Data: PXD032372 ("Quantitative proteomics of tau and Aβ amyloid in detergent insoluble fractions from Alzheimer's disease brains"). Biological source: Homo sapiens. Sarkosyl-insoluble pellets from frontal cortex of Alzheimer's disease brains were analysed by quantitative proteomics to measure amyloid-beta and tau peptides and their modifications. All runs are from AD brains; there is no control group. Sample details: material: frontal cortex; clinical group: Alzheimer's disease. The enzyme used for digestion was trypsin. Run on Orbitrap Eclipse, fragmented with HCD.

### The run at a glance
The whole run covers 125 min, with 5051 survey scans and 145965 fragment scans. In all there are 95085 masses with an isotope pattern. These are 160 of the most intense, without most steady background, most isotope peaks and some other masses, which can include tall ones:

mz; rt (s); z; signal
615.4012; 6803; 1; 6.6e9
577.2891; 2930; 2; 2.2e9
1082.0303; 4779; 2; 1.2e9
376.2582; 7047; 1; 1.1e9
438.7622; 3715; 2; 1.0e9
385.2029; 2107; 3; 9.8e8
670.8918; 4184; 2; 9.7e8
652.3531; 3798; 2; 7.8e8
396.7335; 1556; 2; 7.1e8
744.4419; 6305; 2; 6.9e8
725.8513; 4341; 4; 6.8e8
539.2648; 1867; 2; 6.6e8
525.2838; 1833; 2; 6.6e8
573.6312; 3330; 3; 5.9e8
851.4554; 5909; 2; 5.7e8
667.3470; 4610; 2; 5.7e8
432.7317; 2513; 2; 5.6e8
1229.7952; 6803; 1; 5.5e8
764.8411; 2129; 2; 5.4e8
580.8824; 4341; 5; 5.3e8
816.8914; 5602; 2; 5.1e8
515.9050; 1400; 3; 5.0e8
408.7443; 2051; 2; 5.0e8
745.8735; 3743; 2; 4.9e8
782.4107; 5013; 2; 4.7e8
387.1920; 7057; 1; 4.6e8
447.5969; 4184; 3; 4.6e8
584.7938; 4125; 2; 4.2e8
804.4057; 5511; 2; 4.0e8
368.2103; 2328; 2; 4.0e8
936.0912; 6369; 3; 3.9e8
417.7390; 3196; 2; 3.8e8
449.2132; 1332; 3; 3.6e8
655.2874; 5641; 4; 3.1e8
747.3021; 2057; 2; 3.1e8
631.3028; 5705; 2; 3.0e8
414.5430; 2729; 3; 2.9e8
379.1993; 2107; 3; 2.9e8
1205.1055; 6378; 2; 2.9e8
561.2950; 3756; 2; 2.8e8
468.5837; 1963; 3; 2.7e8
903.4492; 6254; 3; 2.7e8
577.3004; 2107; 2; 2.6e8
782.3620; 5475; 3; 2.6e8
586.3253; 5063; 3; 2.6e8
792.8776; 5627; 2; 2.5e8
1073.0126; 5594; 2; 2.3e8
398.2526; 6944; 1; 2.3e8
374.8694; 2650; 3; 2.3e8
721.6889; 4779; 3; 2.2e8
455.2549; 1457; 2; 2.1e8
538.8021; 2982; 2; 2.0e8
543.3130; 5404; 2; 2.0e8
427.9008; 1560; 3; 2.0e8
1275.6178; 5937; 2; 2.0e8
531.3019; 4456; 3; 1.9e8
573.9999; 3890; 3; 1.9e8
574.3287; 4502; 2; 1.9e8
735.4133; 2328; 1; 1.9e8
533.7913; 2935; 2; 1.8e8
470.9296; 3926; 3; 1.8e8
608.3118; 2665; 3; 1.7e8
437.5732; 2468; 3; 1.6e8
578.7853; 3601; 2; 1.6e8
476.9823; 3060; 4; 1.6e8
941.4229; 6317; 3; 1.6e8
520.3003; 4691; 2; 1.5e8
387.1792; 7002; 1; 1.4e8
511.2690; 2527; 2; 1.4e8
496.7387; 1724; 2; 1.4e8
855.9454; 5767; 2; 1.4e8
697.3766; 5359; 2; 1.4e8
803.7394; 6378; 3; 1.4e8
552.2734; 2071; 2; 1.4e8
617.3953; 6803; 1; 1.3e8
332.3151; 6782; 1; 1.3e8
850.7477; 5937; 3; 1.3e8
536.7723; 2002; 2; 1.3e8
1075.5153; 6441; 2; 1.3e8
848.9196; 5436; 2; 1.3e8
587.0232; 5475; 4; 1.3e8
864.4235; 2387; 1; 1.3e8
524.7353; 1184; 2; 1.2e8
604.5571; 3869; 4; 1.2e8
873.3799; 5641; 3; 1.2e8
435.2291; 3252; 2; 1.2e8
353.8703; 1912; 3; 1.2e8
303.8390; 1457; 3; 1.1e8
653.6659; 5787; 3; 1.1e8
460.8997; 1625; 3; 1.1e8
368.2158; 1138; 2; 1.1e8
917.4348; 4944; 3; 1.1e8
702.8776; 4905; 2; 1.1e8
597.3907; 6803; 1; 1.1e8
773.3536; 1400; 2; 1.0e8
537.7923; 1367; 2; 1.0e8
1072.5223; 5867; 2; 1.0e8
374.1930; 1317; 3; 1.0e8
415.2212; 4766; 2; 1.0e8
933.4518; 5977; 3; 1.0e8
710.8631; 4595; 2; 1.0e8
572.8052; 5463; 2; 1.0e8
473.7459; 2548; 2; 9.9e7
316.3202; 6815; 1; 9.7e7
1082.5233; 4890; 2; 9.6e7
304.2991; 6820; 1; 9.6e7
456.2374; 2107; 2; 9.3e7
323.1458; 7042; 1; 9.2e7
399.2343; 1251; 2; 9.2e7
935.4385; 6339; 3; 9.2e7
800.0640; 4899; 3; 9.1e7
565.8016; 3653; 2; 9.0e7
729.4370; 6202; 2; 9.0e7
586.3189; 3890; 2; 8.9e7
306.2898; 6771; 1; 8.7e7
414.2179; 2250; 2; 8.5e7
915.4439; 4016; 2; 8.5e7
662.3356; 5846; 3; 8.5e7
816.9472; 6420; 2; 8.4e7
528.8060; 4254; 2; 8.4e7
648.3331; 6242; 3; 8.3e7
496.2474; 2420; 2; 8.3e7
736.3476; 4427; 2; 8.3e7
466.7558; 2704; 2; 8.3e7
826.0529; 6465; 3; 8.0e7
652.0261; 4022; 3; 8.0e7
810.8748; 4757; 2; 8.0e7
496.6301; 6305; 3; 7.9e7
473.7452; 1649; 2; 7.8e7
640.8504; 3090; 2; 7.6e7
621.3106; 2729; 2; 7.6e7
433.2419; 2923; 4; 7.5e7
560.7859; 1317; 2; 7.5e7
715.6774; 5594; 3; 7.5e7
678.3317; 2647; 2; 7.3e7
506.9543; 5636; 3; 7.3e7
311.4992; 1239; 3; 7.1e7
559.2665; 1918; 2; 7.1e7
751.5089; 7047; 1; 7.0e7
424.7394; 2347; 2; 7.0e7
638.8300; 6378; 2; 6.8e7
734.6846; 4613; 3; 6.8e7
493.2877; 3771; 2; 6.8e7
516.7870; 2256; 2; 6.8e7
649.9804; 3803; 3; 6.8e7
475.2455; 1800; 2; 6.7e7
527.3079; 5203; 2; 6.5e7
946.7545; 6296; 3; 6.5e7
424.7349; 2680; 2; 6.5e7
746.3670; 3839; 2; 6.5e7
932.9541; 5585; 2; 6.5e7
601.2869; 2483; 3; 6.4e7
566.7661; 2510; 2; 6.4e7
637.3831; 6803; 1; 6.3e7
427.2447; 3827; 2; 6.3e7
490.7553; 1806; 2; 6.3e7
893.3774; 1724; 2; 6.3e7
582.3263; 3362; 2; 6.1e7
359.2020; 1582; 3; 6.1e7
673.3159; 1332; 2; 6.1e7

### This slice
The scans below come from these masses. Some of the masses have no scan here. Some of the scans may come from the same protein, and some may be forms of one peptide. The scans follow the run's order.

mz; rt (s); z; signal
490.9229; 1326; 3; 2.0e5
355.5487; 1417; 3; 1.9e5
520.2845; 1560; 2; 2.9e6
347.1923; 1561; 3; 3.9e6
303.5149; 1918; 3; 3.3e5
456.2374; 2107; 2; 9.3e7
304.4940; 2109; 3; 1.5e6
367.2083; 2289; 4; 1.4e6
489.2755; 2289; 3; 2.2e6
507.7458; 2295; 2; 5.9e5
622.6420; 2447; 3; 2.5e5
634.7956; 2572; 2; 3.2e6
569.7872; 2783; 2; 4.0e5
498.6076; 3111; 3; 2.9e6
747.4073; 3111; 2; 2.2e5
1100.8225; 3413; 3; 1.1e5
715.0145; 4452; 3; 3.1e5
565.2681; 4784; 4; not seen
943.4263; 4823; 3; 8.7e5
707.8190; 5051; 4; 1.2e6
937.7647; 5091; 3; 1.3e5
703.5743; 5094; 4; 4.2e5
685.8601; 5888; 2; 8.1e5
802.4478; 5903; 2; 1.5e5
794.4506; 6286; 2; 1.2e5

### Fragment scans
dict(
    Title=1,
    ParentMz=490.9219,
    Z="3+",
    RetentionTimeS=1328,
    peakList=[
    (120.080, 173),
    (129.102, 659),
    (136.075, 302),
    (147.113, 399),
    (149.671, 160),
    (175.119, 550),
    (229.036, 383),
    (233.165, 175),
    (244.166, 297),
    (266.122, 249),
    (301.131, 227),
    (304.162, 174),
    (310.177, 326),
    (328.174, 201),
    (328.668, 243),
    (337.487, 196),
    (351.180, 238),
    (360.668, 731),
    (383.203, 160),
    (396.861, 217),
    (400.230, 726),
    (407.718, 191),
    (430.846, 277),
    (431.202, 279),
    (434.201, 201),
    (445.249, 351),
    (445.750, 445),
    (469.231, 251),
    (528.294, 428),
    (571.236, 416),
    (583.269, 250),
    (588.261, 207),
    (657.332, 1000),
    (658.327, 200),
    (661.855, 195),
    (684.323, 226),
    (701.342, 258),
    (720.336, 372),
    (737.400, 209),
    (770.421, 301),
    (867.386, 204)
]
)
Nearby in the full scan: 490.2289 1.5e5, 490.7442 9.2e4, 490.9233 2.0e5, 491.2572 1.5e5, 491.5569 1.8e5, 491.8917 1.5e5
Assigned peaks: 175.119 y1; 400.230 y3; 528.294 y4; 657.332 y5; 770.421 y6; 266.122 b2; 588.261 b5; 701.342 b6; 351.180 b6 2+; 407.718 b7 2+; 383.203 y3-NH3; 571.236 b5-NH3; 684.323 b6-NH3
Leading candidate: QHHGQLLEQPQR
Estimated confidence: 0.99
Protein: IQ motif and SEC7 domain-containing protein 3 (IQSEC3, Q9UPP2)

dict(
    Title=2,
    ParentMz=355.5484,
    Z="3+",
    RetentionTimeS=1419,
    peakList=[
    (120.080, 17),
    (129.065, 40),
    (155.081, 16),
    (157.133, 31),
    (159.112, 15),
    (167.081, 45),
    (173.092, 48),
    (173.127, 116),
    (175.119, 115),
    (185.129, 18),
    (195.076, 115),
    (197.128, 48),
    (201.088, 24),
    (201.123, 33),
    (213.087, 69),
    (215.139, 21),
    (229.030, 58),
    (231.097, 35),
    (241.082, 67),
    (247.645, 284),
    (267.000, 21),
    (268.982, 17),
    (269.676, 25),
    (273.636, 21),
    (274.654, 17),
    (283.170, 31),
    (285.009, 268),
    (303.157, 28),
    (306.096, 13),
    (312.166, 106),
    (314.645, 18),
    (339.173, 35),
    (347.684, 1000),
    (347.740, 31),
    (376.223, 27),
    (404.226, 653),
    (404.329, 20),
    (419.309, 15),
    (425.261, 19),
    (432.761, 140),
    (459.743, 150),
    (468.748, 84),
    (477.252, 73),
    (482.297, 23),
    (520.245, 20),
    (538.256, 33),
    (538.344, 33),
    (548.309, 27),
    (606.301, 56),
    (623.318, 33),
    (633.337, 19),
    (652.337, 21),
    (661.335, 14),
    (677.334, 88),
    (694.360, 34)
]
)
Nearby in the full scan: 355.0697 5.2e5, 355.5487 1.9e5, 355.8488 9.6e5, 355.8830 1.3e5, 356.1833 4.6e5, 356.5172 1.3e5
Assigned peaks: 175.119 y1; 283.170 y4 2+; 376.223 y6 2+; 432.761 y7 2+; 482.297 y8 2+; 201.123 b2; 548.309 y4-NH3; 274.654 y4-NH3 2+; 173.127 a2
Leading candidate: TVLSVPHRR
Estimated confidence: 0.90
Protein: IQ motif and SEC7 domain-containing protein 3 (IQSEC3, Q9UPP2)

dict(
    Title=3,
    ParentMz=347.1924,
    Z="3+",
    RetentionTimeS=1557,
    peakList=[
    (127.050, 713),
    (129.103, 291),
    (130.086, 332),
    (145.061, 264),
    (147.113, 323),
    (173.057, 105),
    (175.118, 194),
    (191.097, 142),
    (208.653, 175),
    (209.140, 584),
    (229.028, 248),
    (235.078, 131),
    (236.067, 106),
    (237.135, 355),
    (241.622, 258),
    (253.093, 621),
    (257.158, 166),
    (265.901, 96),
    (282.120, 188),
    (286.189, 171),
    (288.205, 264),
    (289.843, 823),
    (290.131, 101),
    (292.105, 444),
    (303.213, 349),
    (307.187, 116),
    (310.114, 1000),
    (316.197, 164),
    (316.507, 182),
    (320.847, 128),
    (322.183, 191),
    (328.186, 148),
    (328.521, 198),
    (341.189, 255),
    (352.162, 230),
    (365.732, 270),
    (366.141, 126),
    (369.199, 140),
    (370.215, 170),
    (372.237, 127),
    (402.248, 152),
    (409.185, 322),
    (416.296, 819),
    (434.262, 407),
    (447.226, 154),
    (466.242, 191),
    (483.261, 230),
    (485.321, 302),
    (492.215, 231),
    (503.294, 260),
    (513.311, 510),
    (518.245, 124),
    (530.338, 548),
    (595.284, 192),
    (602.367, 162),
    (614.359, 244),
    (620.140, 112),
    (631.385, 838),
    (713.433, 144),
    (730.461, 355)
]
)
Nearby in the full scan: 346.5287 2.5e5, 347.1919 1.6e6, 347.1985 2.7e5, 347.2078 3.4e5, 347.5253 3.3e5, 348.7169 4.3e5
Assigned peaks: 147.113 y1; 303.213 y2; 416.296 y3; 208.653 y3 2+; 530.338 y4; 631.385 y5; 316.197 y5 2+; 730.461 y6; 365.732 y6 2+; 434.262 y7 2+; 289.843 y7 3+; 328.186 y8 3+; 173.057 b2; 310.114 b3; 409.185 b4; 447.226 b8 2+; 129.103 y1-H2O; 130.086 y1-NH3; 286.189 y2-NH3; 513.311 y4-NH3; 257.158 y4-NH3 2+; 614.359 y5-NH3; 307.187 y5-H2O 2+; 713.433 y6-NH3; 483.261 y8-NH3 2+; 292.105 b3-H2O; 492.215 b5-H2O; 145.061 a2; 282.120 a3; 341.189 precursor-H2O 3+; 209.140 internal-HV-CO; 237.135 internal-HV; 253.093 internal-DH; 352.162 internal-DHV
Leading candidate: GDHVTNLRK
Estimated confidence: 0.99
Protein: Ferritin heavy chain (FTH1, P02794)

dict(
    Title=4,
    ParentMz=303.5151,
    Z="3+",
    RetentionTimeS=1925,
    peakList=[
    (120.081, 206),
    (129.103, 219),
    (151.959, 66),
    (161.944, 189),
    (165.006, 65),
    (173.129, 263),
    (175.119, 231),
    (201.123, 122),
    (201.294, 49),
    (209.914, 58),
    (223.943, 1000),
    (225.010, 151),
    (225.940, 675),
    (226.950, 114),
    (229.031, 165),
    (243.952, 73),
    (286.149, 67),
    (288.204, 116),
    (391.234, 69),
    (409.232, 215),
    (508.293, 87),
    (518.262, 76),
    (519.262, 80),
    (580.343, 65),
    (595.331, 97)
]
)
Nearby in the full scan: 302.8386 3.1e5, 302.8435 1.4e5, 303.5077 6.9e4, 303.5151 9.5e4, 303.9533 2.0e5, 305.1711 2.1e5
Assigned peaks: 175.119 y1; 409.232 y3; 508.293 y4; 595.331 y5; 201.123 b2; 173.129 a2
Leading candidate: TVLSVPHR
Estimated confidence: 0.99
Protein: IQ motif and SEC7 domain-containing protein 3 (IQSEC3, Q9UPP2)

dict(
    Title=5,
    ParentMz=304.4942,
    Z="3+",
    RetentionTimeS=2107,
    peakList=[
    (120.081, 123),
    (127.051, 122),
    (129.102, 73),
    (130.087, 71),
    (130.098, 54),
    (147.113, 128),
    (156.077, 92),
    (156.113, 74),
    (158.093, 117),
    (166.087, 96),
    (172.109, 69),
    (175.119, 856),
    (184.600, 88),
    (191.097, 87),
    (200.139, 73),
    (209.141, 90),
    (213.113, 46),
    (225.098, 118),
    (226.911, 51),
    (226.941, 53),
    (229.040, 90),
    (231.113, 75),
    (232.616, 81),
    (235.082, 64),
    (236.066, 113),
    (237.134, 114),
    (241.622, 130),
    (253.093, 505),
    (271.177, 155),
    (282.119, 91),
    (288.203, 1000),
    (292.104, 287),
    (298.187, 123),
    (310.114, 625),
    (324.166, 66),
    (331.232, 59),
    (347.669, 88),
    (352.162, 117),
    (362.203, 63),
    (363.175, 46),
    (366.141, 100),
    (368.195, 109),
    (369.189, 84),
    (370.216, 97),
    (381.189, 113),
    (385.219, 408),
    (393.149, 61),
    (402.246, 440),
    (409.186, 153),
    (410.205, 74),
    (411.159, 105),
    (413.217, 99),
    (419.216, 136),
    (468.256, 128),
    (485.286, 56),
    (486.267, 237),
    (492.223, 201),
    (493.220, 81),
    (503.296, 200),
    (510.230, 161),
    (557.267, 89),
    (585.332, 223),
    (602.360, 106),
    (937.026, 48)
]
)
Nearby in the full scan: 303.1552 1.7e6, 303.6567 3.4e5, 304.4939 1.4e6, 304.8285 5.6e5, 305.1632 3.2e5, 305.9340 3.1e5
Relative to scan 3, this peptide measures about 128.09 Da lighter. The peaks in common include that scan's b3 and b4. Moved by the same mass: that scan's y2 to 175.119 (y1 here), y3 to 288.203 (y2 here), y4 to 402.246 (y3 here), y5 to 503.296 (y4 here), y6 to 602.360 (y5 here).
Assigned peaks: 175.119 y1; 288.203 y2; 402.246 y3; 503.296 y4; 602.360 y5; 370.216 y6 2+; 310.114 b3; 409.186 b4; 510.230 b5; 369.189 b7 2+; 158.093 y1-NH3; 271.177 y2-NH3; 385.219 y3-NH3; 485.286 y4-H2O; 486.267 y4-NH3; 585.332 y5-NH3; 419.216 y7-NH3 2+; 292.104 b3-H2O; 492.223 b5-H2O; 282.119 a3; 381.189 a4; 209.141 internal-HV-CO; 225.098 internal-DH-CO; 237.134 internal-HV; 253.093 internal-DH; 352.162 internal-DHV
Leading candidate: GDHVTNLR
Estimated confidence: 0.99
Protein: Ferritin heavy chain (FTH1, P02794)

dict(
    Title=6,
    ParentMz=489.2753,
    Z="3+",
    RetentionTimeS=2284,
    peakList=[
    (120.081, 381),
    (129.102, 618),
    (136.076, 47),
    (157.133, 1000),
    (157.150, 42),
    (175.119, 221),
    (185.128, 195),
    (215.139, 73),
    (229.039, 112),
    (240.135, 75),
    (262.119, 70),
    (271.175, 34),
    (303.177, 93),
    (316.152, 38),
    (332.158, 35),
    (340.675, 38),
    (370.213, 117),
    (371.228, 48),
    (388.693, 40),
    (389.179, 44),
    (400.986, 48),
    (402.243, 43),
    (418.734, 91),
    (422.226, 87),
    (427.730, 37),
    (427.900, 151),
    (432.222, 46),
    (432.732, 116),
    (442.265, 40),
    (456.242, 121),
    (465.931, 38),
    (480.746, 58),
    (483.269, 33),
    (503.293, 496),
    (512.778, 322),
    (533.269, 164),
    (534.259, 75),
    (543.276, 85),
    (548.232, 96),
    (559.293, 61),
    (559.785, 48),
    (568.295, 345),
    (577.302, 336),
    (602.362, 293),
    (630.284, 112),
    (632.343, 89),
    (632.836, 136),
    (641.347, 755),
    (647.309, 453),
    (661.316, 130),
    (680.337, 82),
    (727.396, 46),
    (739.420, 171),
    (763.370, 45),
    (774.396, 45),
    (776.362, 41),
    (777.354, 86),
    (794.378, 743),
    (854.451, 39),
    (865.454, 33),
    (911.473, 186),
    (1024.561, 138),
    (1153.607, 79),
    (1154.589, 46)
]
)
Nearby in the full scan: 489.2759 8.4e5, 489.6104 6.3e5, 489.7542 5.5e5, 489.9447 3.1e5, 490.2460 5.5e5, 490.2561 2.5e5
Relative to scan 5, this peptide measures about 554.34 Da heavier. The peaks in common include scan 5's y1, y3, y4, y5 and y6 2+.
Assigned peaks: 175.119 y1; 402.243 y3; 503.293 y4; 602.362 y5; 739.420 y6; 370.213 y6 2+; 854.451 y7; 427.730 y7 2+; 911.473 y8; 456.242 y8 2+; 1024.561 y9; 512.778 y9 2+; 1153.607 y10; 577.302 y10 2+; 641.347 y11 2+; 427.900 y11 3+; 185.128 b2; 442.265 b4; 727.396 b7; 432.732 b8 2+; 271.175 y2-NH3; 568.295 y10-H2O 2+; 632.343 y11-H2O 2+; 632.836 y11-NH3 2+; 157.133 a2; 483.269 precursor-H2O 3+; 371.228 internal-IKE
Leading candidate: AIKELGDHVTNLR
Estimated confidence: 0.99
Protein: Ferritin heavy chain (FTH1, P02794)
Looks chimeric with: SDLLEEDR [z=2] - 316.152 b3; 548.232 y4; 661.316 y5; 774.396 y6

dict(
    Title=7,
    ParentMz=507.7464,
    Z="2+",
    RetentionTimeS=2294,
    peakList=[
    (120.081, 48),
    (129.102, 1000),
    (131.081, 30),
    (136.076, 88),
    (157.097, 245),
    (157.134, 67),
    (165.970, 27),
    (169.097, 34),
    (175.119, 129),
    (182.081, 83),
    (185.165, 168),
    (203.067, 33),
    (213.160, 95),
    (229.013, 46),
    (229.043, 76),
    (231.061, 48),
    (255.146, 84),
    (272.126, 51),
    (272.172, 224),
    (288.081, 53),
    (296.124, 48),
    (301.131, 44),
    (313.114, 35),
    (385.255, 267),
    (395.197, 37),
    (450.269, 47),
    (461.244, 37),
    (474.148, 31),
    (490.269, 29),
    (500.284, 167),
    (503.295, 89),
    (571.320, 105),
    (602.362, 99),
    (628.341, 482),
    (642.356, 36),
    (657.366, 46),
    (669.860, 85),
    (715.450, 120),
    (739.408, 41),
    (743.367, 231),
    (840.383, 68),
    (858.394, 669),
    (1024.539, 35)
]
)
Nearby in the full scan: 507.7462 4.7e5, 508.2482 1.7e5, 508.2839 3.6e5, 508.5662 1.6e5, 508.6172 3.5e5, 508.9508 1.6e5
Assigned peaks: 175.119 y1; 272.172 y2; 385.255 y3; 500.284 y4; 571.320 y5; 628.341 y6; 743.367 y7; 858.394 y8; 157.097 b2; 272.126 b3; 255.146 y2-NH3; 129.102 a2; 203.067 internal-DD-CO; 231.061 internal-DD; 288.081 internal-DDG
Leading candidate: GVDDGADIPR
Estimated confidence: 0.99
Protein: IQ motif and SEC7 domain-containing protein 3 (IQSEC3, Q9UPP2)

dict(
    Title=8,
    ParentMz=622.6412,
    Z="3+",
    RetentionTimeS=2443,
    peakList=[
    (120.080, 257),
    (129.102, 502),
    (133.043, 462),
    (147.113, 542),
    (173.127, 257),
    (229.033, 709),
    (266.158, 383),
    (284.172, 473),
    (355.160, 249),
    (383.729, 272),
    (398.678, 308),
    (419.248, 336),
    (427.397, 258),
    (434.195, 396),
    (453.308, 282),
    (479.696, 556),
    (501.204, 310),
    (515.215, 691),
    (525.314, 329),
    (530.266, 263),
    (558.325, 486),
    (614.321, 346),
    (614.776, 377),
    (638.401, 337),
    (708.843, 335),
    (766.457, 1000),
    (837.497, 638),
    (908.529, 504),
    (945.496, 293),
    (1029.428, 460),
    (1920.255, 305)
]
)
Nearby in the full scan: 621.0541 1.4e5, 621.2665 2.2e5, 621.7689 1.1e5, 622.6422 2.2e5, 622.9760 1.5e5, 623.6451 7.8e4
Assigned peaks: 147.113 y1; 284.172 y2; 525.314 y4; 638.401 y5; 766.457 y7; 383.729 y7 2+; 837.497 y8; 419.248 y8 2+; 908.529 y9; 479.696 b8 2+; 1029.428 b9; 515.215 b9 2+; 129.102 y1-H2O; 355.160 b6-H2O 2+; 133.043 imm(C(cam))
Leading candidate: ERPPSC[Carbamidomethyl]C[Carbamidomethyl]AAAGALLQHK
Estimated confidence: 0.90
Protein: IQ motif and SEC7 domain-containing protein 3 (IQSEC3, Q9UPP2)

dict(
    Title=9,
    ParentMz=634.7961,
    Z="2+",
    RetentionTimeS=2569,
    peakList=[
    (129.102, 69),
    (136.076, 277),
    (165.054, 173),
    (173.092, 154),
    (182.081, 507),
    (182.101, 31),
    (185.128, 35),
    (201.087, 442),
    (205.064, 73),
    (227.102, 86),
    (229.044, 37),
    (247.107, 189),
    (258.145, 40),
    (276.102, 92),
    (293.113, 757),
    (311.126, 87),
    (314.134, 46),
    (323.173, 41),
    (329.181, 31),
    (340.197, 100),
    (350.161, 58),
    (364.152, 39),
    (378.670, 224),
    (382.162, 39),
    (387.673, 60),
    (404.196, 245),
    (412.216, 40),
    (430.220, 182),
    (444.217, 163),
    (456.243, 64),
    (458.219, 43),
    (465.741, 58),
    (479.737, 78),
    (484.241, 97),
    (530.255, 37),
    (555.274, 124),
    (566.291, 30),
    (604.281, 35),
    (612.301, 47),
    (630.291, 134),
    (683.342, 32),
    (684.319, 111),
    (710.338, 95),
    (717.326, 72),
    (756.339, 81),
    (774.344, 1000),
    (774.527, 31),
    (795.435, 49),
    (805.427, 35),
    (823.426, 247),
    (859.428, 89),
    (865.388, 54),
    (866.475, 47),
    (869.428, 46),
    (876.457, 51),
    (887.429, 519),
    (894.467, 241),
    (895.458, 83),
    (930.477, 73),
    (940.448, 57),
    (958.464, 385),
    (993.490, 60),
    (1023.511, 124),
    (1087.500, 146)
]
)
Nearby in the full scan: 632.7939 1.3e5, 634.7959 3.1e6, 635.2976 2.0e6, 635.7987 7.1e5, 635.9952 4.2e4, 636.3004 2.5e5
Assigned peaks: 182.081 y1; 311.126 y2; 382.162 y3; 865.388 y8; 404.196 b4; 630.291 b6; 717.326 b7; 774.344 b8; 387.673 b8 2+; 887.429 b9; 444.217 b9 2+; 958.464 b10; 479.737 b10 2+; 1087.500 b11; 293.113 y2-H2O; 364.152 y3-H2O; 340.197 b4-CH4SO; 566.291 b6-CH4SO; 350.161 b7-H2O 2+; 756.339 b8-H2O; 378.670 b8-H2O 2+; 823.426 b9-CH4SO; 869.428 b9-H2O; 894.467 b10-CH4SO; 940.448 b10-H2O; 1023.511 b11-CH4SO; 859.428 a9; 173.092 internal-AE-CO; 185.128 internal-LA; 201.087 internal-AE; 205.064 internal-M[Oxidation]G; 227.102 internal-PE; 258.145 internal-SGL; 276.102 internal-M[Oxidation]GA; 314.134 internal-PES; 329.181 internal-SGLA; 484.241 internal-PESGL; 555.274 internal-PESGLA; 136.076 imm(Y)
Leading candidate: KM[Oxidation]GAPESGLAEY
Estimated confidence: 0.99
Protein: Ferritin heavy chain (FTH1, P02794)

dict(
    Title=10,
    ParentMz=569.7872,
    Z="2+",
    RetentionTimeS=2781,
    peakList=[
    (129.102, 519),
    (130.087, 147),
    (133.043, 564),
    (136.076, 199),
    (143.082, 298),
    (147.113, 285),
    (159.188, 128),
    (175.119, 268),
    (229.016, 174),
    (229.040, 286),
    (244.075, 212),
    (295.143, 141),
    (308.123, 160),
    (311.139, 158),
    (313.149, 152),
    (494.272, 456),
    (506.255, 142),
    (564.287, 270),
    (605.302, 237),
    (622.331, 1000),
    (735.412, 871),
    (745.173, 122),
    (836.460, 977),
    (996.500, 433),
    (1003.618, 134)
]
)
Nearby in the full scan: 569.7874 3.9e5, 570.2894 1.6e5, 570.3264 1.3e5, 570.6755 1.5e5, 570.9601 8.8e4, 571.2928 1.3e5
Assigned peaks: 175.119 y1; 494.272 y4; 622.331 y5; 735.412 y6; 836.460 y7; 996.500 y8; 143.082 b2; 605.302 y5-NH3; 133.043 imm(C(cam))
Leading candidate: AAC[Carbamidomethyl]TIQTAFR
Estimated confidence: 0.99
Protein: IQ motif and SEC7 domain-containing protein 3 (IQSEC3, Q9UPP2)

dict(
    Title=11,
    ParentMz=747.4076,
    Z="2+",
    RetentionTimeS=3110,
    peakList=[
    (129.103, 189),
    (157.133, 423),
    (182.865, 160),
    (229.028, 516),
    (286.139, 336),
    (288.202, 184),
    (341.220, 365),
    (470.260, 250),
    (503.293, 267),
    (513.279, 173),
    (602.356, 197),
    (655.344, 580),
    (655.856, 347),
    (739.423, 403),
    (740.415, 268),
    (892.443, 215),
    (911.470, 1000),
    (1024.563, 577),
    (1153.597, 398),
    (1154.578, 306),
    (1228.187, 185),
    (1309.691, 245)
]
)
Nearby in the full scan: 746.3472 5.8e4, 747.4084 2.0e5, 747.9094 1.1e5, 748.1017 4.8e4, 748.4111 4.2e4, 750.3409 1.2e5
Compared with scan 6, this peptide measures about 28.00 Da heavier. The peaks in common include that scan's y4, y5, y6, y8, y9 and y10. Shifted by that mass, divided by the ion's charge: that scan's b4 to 470.260, y11 2+ to 655.344.
Assigned peaks: 288.202 y2; 503.293 y4; 602.356 y5; 739.423 y6; 911.470 y8; 1024.563 y9; 1153.597 y10; 1309.691 y11; 655.344 y11 2+; 341.220 b3; 470.260 b4; 892.443 b8; 157.133 a2; 286.139 internal-K[Formyl]E
Leading candidate: AIK[Formyl]ELGDHVTNLR
Estimated confidence: 0.90
Protein: Ferritin heavy chain (FTH1, P02794)

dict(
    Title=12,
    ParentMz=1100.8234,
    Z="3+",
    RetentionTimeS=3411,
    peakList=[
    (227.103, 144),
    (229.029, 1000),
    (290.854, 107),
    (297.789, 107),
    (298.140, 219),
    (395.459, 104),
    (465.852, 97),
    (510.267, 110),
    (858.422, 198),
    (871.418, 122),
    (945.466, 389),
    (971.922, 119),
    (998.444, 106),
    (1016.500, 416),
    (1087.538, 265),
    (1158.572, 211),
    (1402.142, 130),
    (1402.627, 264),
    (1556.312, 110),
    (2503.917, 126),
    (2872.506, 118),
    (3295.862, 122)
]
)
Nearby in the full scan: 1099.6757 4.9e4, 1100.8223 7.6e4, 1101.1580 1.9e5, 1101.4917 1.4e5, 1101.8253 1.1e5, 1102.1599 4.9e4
Assigned peaks: 858.422 y10; 945.466 y11; 1016.500 y12; 1087.538 y13; 1158.572 y14; 1402.142 y30 2+; 298.140 b3; 971.922 b19 2+; 227.103 internal-PE
Leading candidate: EAPEAPAVGREDASAEDSC[Carbamidomethyl]AEAAASGAADGATAPK
Estimated confidence: 0.60
Alternative assignments: other (confidence 0.40)
Protein: IQ motif and SEC7 domain-containing protein 3 (IQSEC3, Q9UPP2), if the peptide is right

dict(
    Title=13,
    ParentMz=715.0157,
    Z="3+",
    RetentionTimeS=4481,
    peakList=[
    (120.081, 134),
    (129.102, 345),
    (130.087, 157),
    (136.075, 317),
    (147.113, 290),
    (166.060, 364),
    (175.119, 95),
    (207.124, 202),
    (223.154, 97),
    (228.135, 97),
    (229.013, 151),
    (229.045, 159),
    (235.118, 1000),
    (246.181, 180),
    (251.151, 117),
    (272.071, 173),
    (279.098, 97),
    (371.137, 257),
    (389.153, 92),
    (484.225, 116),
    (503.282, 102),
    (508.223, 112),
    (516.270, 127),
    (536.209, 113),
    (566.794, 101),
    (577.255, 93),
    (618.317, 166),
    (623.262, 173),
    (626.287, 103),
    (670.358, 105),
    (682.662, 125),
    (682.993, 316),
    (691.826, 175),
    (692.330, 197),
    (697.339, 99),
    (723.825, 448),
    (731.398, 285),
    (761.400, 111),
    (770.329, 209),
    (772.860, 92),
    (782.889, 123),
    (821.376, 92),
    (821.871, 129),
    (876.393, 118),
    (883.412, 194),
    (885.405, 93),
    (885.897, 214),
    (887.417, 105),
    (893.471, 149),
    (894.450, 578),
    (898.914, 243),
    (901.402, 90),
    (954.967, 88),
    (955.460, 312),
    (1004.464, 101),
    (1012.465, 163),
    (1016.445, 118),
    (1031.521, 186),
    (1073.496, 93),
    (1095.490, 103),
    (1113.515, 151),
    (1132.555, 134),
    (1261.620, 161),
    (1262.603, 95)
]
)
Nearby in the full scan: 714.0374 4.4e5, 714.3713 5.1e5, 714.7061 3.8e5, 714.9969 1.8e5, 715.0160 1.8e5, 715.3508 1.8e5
Assigned peaks: 147.113 y1; 246.181 y2; 503.282 y4; 893.471 y7; 954.967 y15 2+; 682.662 y16 3+; 235.118 b2; 623.262 b5; 770.329 b6; 883.412 b7; 1012.465 b8; 1113.515 b9; 885.405 b14 2+; 129.102 y1-H2O; 130.087 y1-NH3; 1095.490 b9-H2O; 876.393 b14-H2O 2+; 207.124 a2; 120.081 imm(F); 136.075 imm(Y)
Leading candidate: PHLC[Carbamidomethyl]DFIETHYLNEQVK
Estimated confidence: 0.99
Protein: Ferritin heavy chain (FTH1, P02794)

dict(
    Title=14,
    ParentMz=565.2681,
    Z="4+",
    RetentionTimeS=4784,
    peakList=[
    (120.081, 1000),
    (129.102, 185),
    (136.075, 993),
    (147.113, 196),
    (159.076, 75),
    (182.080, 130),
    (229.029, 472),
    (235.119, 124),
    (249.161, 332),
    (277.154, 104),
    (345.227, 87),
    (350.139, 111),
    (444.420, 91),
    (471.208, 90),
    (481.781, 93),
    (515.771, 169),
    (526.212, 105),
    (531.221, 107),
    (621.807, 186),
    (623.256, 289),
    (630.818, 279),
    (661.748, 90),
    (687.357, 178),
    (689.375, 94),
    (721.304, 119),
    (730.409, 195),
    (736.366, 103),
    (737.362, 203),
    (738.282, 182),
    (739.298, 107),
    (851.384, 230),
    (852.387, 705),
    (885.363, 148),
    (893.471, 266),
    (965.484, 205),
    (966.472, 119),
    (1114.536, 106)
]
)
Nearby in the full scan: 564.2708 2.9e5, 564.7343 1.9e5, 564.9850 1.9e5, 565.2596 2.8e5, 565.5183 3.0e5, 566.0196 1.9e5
Relative to scan 13, the neutral mass is about 115.02 Da heavier. Recurring here: that scan's y1 and y7. Shifted by that mass: that scan's b2 to 350.139 (b3 here), b5 to 738.282 (b6 here), b6 to 885.363 (b7 here).
Assigned peaks: 147.113 y1; 730.409 y6; 893.471 y7; 515.771 y8 2+; 630.818 y10 2+; 687.357 y11 2+; 350.139 b3; 623.256 b5; 738.282 b6; 885.363 b7; 129.102 y1-H2O; 1114.536 y9-NH3; 621.807 y10-H2O 2+; 235.119 internal-PH; 249.161 internal-YL-CO; 277.154 internal-YL; 526.212 internal-HLC[Carbamidomethyl]D; 531.221 internal-ETHY; 120.081 imm(F); 136.075 imm(Y)
Leading candidate: DPHLC[Carbamidomethyl]DFIETHYLNEQVK
Estimated confidence: 0.99
Protein: Ferritin heavy chain (FTH1, P02794)

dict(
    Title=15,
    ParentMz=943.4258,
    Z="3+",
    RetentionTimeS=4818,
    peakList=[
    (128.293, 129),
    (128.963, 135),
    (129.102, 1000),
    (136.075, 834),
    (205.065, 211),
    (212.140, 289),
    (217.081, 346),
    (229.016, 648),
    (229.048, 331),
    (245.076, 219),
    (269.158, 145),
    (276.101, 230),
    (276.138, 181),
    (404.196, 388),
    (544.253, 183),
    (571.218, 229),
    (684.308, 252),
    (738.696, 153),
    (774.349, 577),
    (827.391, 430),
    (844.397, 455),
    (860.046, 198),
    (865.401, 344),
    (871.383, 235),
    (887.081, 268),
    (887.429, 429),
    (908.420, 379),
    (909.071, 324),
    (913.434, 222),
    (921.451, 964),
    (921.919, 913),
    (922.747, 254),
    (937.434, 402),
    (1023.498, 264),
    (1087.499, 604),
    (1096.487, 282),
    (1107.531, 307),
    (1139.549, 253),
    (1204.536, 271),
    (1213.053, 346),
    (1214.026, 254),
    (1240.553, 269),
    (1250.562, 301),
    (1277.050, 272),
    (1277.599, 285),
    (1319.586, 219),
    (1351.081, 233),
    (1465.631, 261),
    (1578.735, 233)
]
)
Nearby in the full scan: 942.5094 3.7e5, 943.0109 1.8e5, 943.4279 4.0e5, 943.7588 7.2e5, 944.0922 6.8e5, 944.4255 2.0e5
Assigned peaks: 1465.631 y13; 871.383 y15 2+; 1213.053 y22 2+; 1277.050 y24 2+; 276.138 b2; 404.196 b4; 774.349 b8; 887.429 b9; 1087.499 b11; 544.253 b11 2+; 1250.562 b12; 217.081 y2-H2O; 1204.536 y22-NH3 2+; 212.140 b2-CH4SO; 937.434 precursor-H2O 3+; 276.101 internal-M[Oxidation]GA; 136.075 imm(Y)
Leading candidate: KM[Oxidation]GAPESGLAEYLFDKHTLGDSDN[Deamidated]ES
Estimated confidence: 0.35
Alternative assignments: other (confidence 0.65)
Protein: Ferritin heavy chain (FTH1, P02794), if the peptide is right

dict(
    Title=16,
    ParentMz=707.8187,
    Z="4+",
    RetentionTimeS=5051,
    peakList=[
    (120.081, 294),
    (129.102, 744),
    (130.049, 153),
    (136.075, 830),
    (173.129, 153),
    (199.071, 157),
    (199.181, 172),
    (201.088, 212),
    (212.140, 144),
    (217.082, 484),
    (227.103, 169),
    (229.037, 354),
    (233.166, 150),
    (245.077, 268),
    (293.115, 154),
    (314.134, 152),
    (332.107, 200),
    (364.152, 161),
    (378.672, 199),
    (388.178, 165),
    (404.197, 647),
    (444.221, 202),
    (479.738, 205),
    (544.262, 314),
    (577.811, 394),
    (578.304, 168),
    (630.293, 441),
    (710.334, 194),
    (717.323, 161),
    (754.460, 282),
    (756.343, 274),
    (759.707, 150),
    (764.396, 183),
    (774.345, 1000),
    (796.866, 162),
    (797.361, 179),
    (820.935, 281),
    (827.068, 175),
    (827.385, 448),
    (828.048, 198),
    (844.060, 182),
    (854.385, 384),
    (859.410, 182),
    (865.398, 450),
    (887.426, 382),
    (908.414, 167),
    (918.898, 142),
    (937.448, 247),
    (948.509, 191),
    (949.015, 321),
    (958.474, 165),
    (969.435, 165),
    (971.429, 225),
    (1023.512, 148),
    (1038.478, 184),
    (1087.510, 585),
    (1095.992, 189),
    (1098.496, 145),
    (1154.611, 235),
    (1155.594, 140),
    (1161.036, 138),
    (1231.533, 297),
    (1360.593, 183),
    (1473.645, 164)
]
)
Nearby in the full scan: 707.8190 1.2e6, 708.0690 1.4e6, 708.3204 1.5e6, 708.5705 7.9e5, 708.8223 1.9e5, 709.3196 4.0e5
Relative to scan 9, the neutral mass is about 1559.67 Da heavier. The peaks in common include that scan's b6, b7, b8, b9, b9 2+, b10, b10 2+ and b11.
Assigned peaks: 971.429 y17 2+; 404.197 b4; 630.293 b6; 717.323 b7; 774.345 b8; 887.426 b9; 444.221 b9 2+; 958.474 b10; 479.738 b10 2+; 1087.510 b11; 544.262 b11 2+; 759.707 b21 3+; 827.068 b23 3+; 865.398 b24 3+; 908.414 b25 3+; 217.082 y2-H2O; 332.107 y3-H2O; 212.140 b2-CH4SO; 756.343 b8-H2O; 378.672 b8-H2O 2+; 1023.512 b11-CH4SO; 937.448 b17-NH3 2+; 201.088 internal-AE; 227.103 internal-PE; 245.077 internal-N[Deamidated]E; 293.115 internal-EY; 314.134 internal-PES; 364.152 internal-AEY; 120.081 imm(F); 136.075 imm(Y)
Leading candidate: KM[Oxidation]GAPESGLAEYLFDKHTLGDSDN[Deamidated]ES
Estimated confidence: 0.70
Alternative assignments: other (confidence 0.30)
Protein: Ferritin heavy chain (FTH1, P02794), if the peptide is right

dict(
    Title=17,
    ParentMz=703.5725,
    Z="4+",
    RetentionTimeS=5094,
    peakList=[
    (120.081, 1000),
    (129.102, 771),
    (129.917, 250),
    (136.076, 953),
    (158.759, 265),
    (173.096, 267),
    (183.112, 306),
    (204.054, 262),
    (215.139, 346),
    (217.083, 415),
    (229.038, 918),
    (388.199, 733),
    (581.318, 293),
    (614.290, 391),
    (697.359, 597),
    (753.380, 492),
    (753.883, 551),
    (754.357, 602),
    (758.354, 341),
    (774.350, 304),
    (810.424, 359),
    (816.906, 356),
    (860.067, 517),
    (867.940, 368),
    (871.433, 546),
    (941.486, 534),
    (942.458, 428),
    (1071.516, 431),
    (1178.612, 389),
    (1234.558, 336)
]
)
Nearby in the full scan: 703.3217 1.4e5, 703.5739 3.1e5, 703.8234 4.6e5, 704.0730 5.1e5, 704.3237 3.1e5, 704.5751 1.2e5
Assigned peaks: 388.199 b4; 614.290 b6; 758.354 b8; 871.433 b9; 942.458 b10; 1071.516 b11; 1234.558 b12; 754.357 b21 3+; 217.083 y2-H2O; 215.139 internal-TL; 120.081 imm(F); 136.076 imm(Y)
Leading candidate: KMGAPESGLAEYLFDKHTLGDSDNES
Estimated confidence: 0.90
Protein: Ferritin heavy chain (FTH1, P02794)

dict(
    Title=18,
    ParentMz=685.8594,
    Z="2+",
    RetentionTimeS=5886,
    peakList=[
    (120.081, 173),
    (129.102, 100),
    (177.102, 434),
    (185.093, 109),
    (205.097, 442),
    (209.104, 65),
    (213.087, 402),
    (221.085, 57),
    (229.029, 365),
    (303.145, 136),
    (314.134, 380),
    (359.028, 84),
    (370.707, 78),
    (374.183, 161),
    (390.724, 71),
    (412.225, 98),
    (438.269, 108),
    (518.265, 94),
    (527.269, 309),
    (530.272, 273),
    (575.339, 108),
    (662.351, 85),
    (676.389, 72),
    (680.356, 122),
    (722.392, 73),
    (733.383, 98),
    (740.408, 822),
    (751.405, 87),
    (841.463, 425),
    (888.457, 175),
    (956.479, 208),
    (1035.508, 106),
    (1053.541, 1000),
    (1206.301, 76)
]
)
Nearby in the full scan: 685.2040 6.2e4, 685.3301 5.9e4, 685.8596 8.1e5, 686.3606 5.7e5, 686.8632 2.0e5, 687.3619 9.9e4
Assigned peaks: 303.145 y2; 374.183 y3; 530.272 y5; 740.408 y7; 370.707 y7 2+; 841.463 y8; 956.479 y9; 1053.541 y10; 527.269 y10 2+; 205.097 b2; 412.225 y8-H2O 2+; 1035.508 y10-H2O; 518.265 y10-H2O 2+; 177.102 a2; 185.093 internal-PD-CO; 209.104 internal-AH; 213.087 internal-PD; 314.134 internal-PDT; 438.269 internal-PIGVA; 120.081 imm(F)
Leading candidate: GFIPDTPIGVAHF
Estimated confidence: 0.99
Protein: IQ motif and SEC7 domain-containing protein 3 (IQSEC3, Q9UPP2)

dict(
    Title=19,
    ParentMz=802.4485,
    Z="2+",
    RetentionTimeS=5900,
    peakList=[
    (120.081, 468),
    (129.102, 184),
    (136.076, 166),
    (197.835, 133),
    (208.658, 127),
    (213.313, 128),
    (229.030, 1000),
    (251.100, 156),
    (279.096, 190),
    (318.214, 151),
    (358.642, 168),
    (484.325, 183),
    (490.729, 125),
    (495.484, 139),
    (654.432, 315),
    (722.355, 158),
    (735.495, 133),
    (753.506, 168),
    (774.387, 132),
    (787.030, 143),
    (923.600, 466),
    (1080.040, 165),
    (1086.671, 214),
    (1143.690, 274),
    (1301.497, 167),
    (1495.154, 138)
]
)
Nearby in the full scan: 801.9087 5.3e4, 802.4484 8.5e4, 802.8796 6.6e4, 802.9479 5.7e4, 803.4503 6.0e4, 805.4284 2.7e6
Assigned peaks: 484.325 y4; 654.432 y6; 753.506 y7; 923.600 y9; 1086.671 y10; 1143.690 y11; 136.076 imm(Y)
Leading candidate: ALM[Oxidation]EGYGLVGLPLVR
Estimated confidence: 0.90
Protein: IQ motif and SEC7 domain-containing protein 3 (IQSEC3, Q9UPP2)

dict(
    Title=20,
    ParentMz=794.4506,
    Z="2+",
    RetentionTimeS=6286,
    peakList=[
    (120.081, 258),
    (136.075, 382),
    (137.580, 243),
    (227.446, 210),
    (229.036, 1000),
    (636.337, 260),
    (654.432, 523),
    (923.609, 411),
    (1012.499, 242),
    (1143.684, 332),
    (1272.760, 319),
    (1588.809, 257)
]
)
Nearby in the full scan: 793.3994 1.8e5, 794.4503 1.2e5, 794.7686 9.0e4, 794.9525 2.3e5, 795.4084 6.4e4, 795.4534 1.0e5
Against scan 19, this peptide measures about 16.00 Da lighter. The peaks in common include that scan's y6, y9 and y11.
Assigned peaks: 654.432 y6; 923.609 y9; 1143.684 y11; 136.075 imm(Y)
Leading candidate: ALMEGYGLVGLPLVR
Estimated confidence: 0.60
Alternative assignments: other (confidence 0.40)
Protein: IQ motif and SEC7 domain-containing protein 3 (IQSEC3, Q9UPP2), if the peptide is right

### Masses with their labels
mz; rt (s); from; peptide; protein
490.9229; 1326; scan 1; QHHGQLLEQPQR; IQSEC3
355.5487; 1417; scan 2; TVLSVPHRR; IQSEC3
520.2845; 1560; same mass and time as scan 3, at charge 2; GDHVTNLRK; FTH1
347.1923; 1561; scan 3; GDHVTNLRK; FTH1
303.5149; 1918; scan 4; TVLSVPHR; IQSEC3
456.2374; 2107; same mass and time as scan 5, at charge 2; GDHVTNLR; FTH1
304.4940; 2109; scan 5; GDHVTNLR; FTH1
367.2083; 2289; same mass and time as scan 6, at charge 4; AIKELGDHVTNLR; FTH1
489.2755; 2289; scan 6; AIKELGDHVTNLR; FTH1
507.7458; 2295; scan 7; GVDDGADIPR; IQSEC3
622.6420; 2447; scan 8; ERPPSC[Carbamidomethyl]C[Carbamidomethyl]AAAGALLQHK; IQSEC3
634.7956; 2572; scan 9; KM[Oxidation]GAPESGLAEY; FTH1
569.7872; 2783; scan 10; AAC[Carbamidomethyl]TIQTAFR; IQSEC3
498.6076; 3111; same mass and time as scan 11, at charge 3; AIK[Formyl]ELGDHVTNLR; FTH1
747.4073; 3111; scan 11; AIK[Formyl]ELGDHVTNLR; FTH1
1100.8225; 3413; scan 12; EAPEAPAVGREDASAEDSC[Carbamidomethyl]AEAAASGAADGATAPK (uncertain); IQSEC3, if the peptide is right
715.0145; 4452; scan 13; PHLC[Carbamidomethyl]DFIETHYLNEQVK; FTH1
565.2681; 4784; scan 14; DPHLC[Carbamidomethyl]DFIETHYLNEQVK; FTH1
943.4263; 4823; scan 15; KM[Oxidation]GAPESGLAEYLFDKHTLGDSDN[Deamidated]ES (only a guess); FTH1, if the peptide is right
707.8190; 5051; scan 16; KM[Oxidation]GAPESGLAEYLFDKHTLGDSDN[Deamidated]ES (uncertain); FTH1, if the peptide is right
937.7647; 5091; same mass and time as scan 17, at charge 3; KMGAPESGLAEYLFDKHTLGDSDNES; FTH1
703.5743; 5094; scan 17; KMGAPESGLAEYLFDKHTLGDSDNES; FTH1
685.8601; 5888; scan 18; GFIPDTPIGVAHF; IQSEC3
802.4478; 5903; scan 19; ALM[Oxidation]EGYGLVGLPLVR; IQSEC3
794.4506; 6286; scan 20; ALMEGYGLVGLPLVR (uncertain); IQSEC3, if the peptide is right

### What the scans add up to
- Scans 1, 2, 4, 7, 8, 10, 18 and 19: 8 peptides of IQ motif and SEC7 domain-containing protein 3 (IQSEC3, Q9UPP2). These scans cover residues 115-126, 154-170, 318-327, 369-383, 677-689, 815-824 and 861-869 of its 1182 residues. Scans 12 and 20 may belong here too.
- Scans 3, 5, 6, 9, 11, 13, 14 and 17: 7 peptides of Ferritin heavy chain (FTH1, P02794). These scans cover residues 127-183 of its 183 residues. Scans 15 and 16 may belong here too.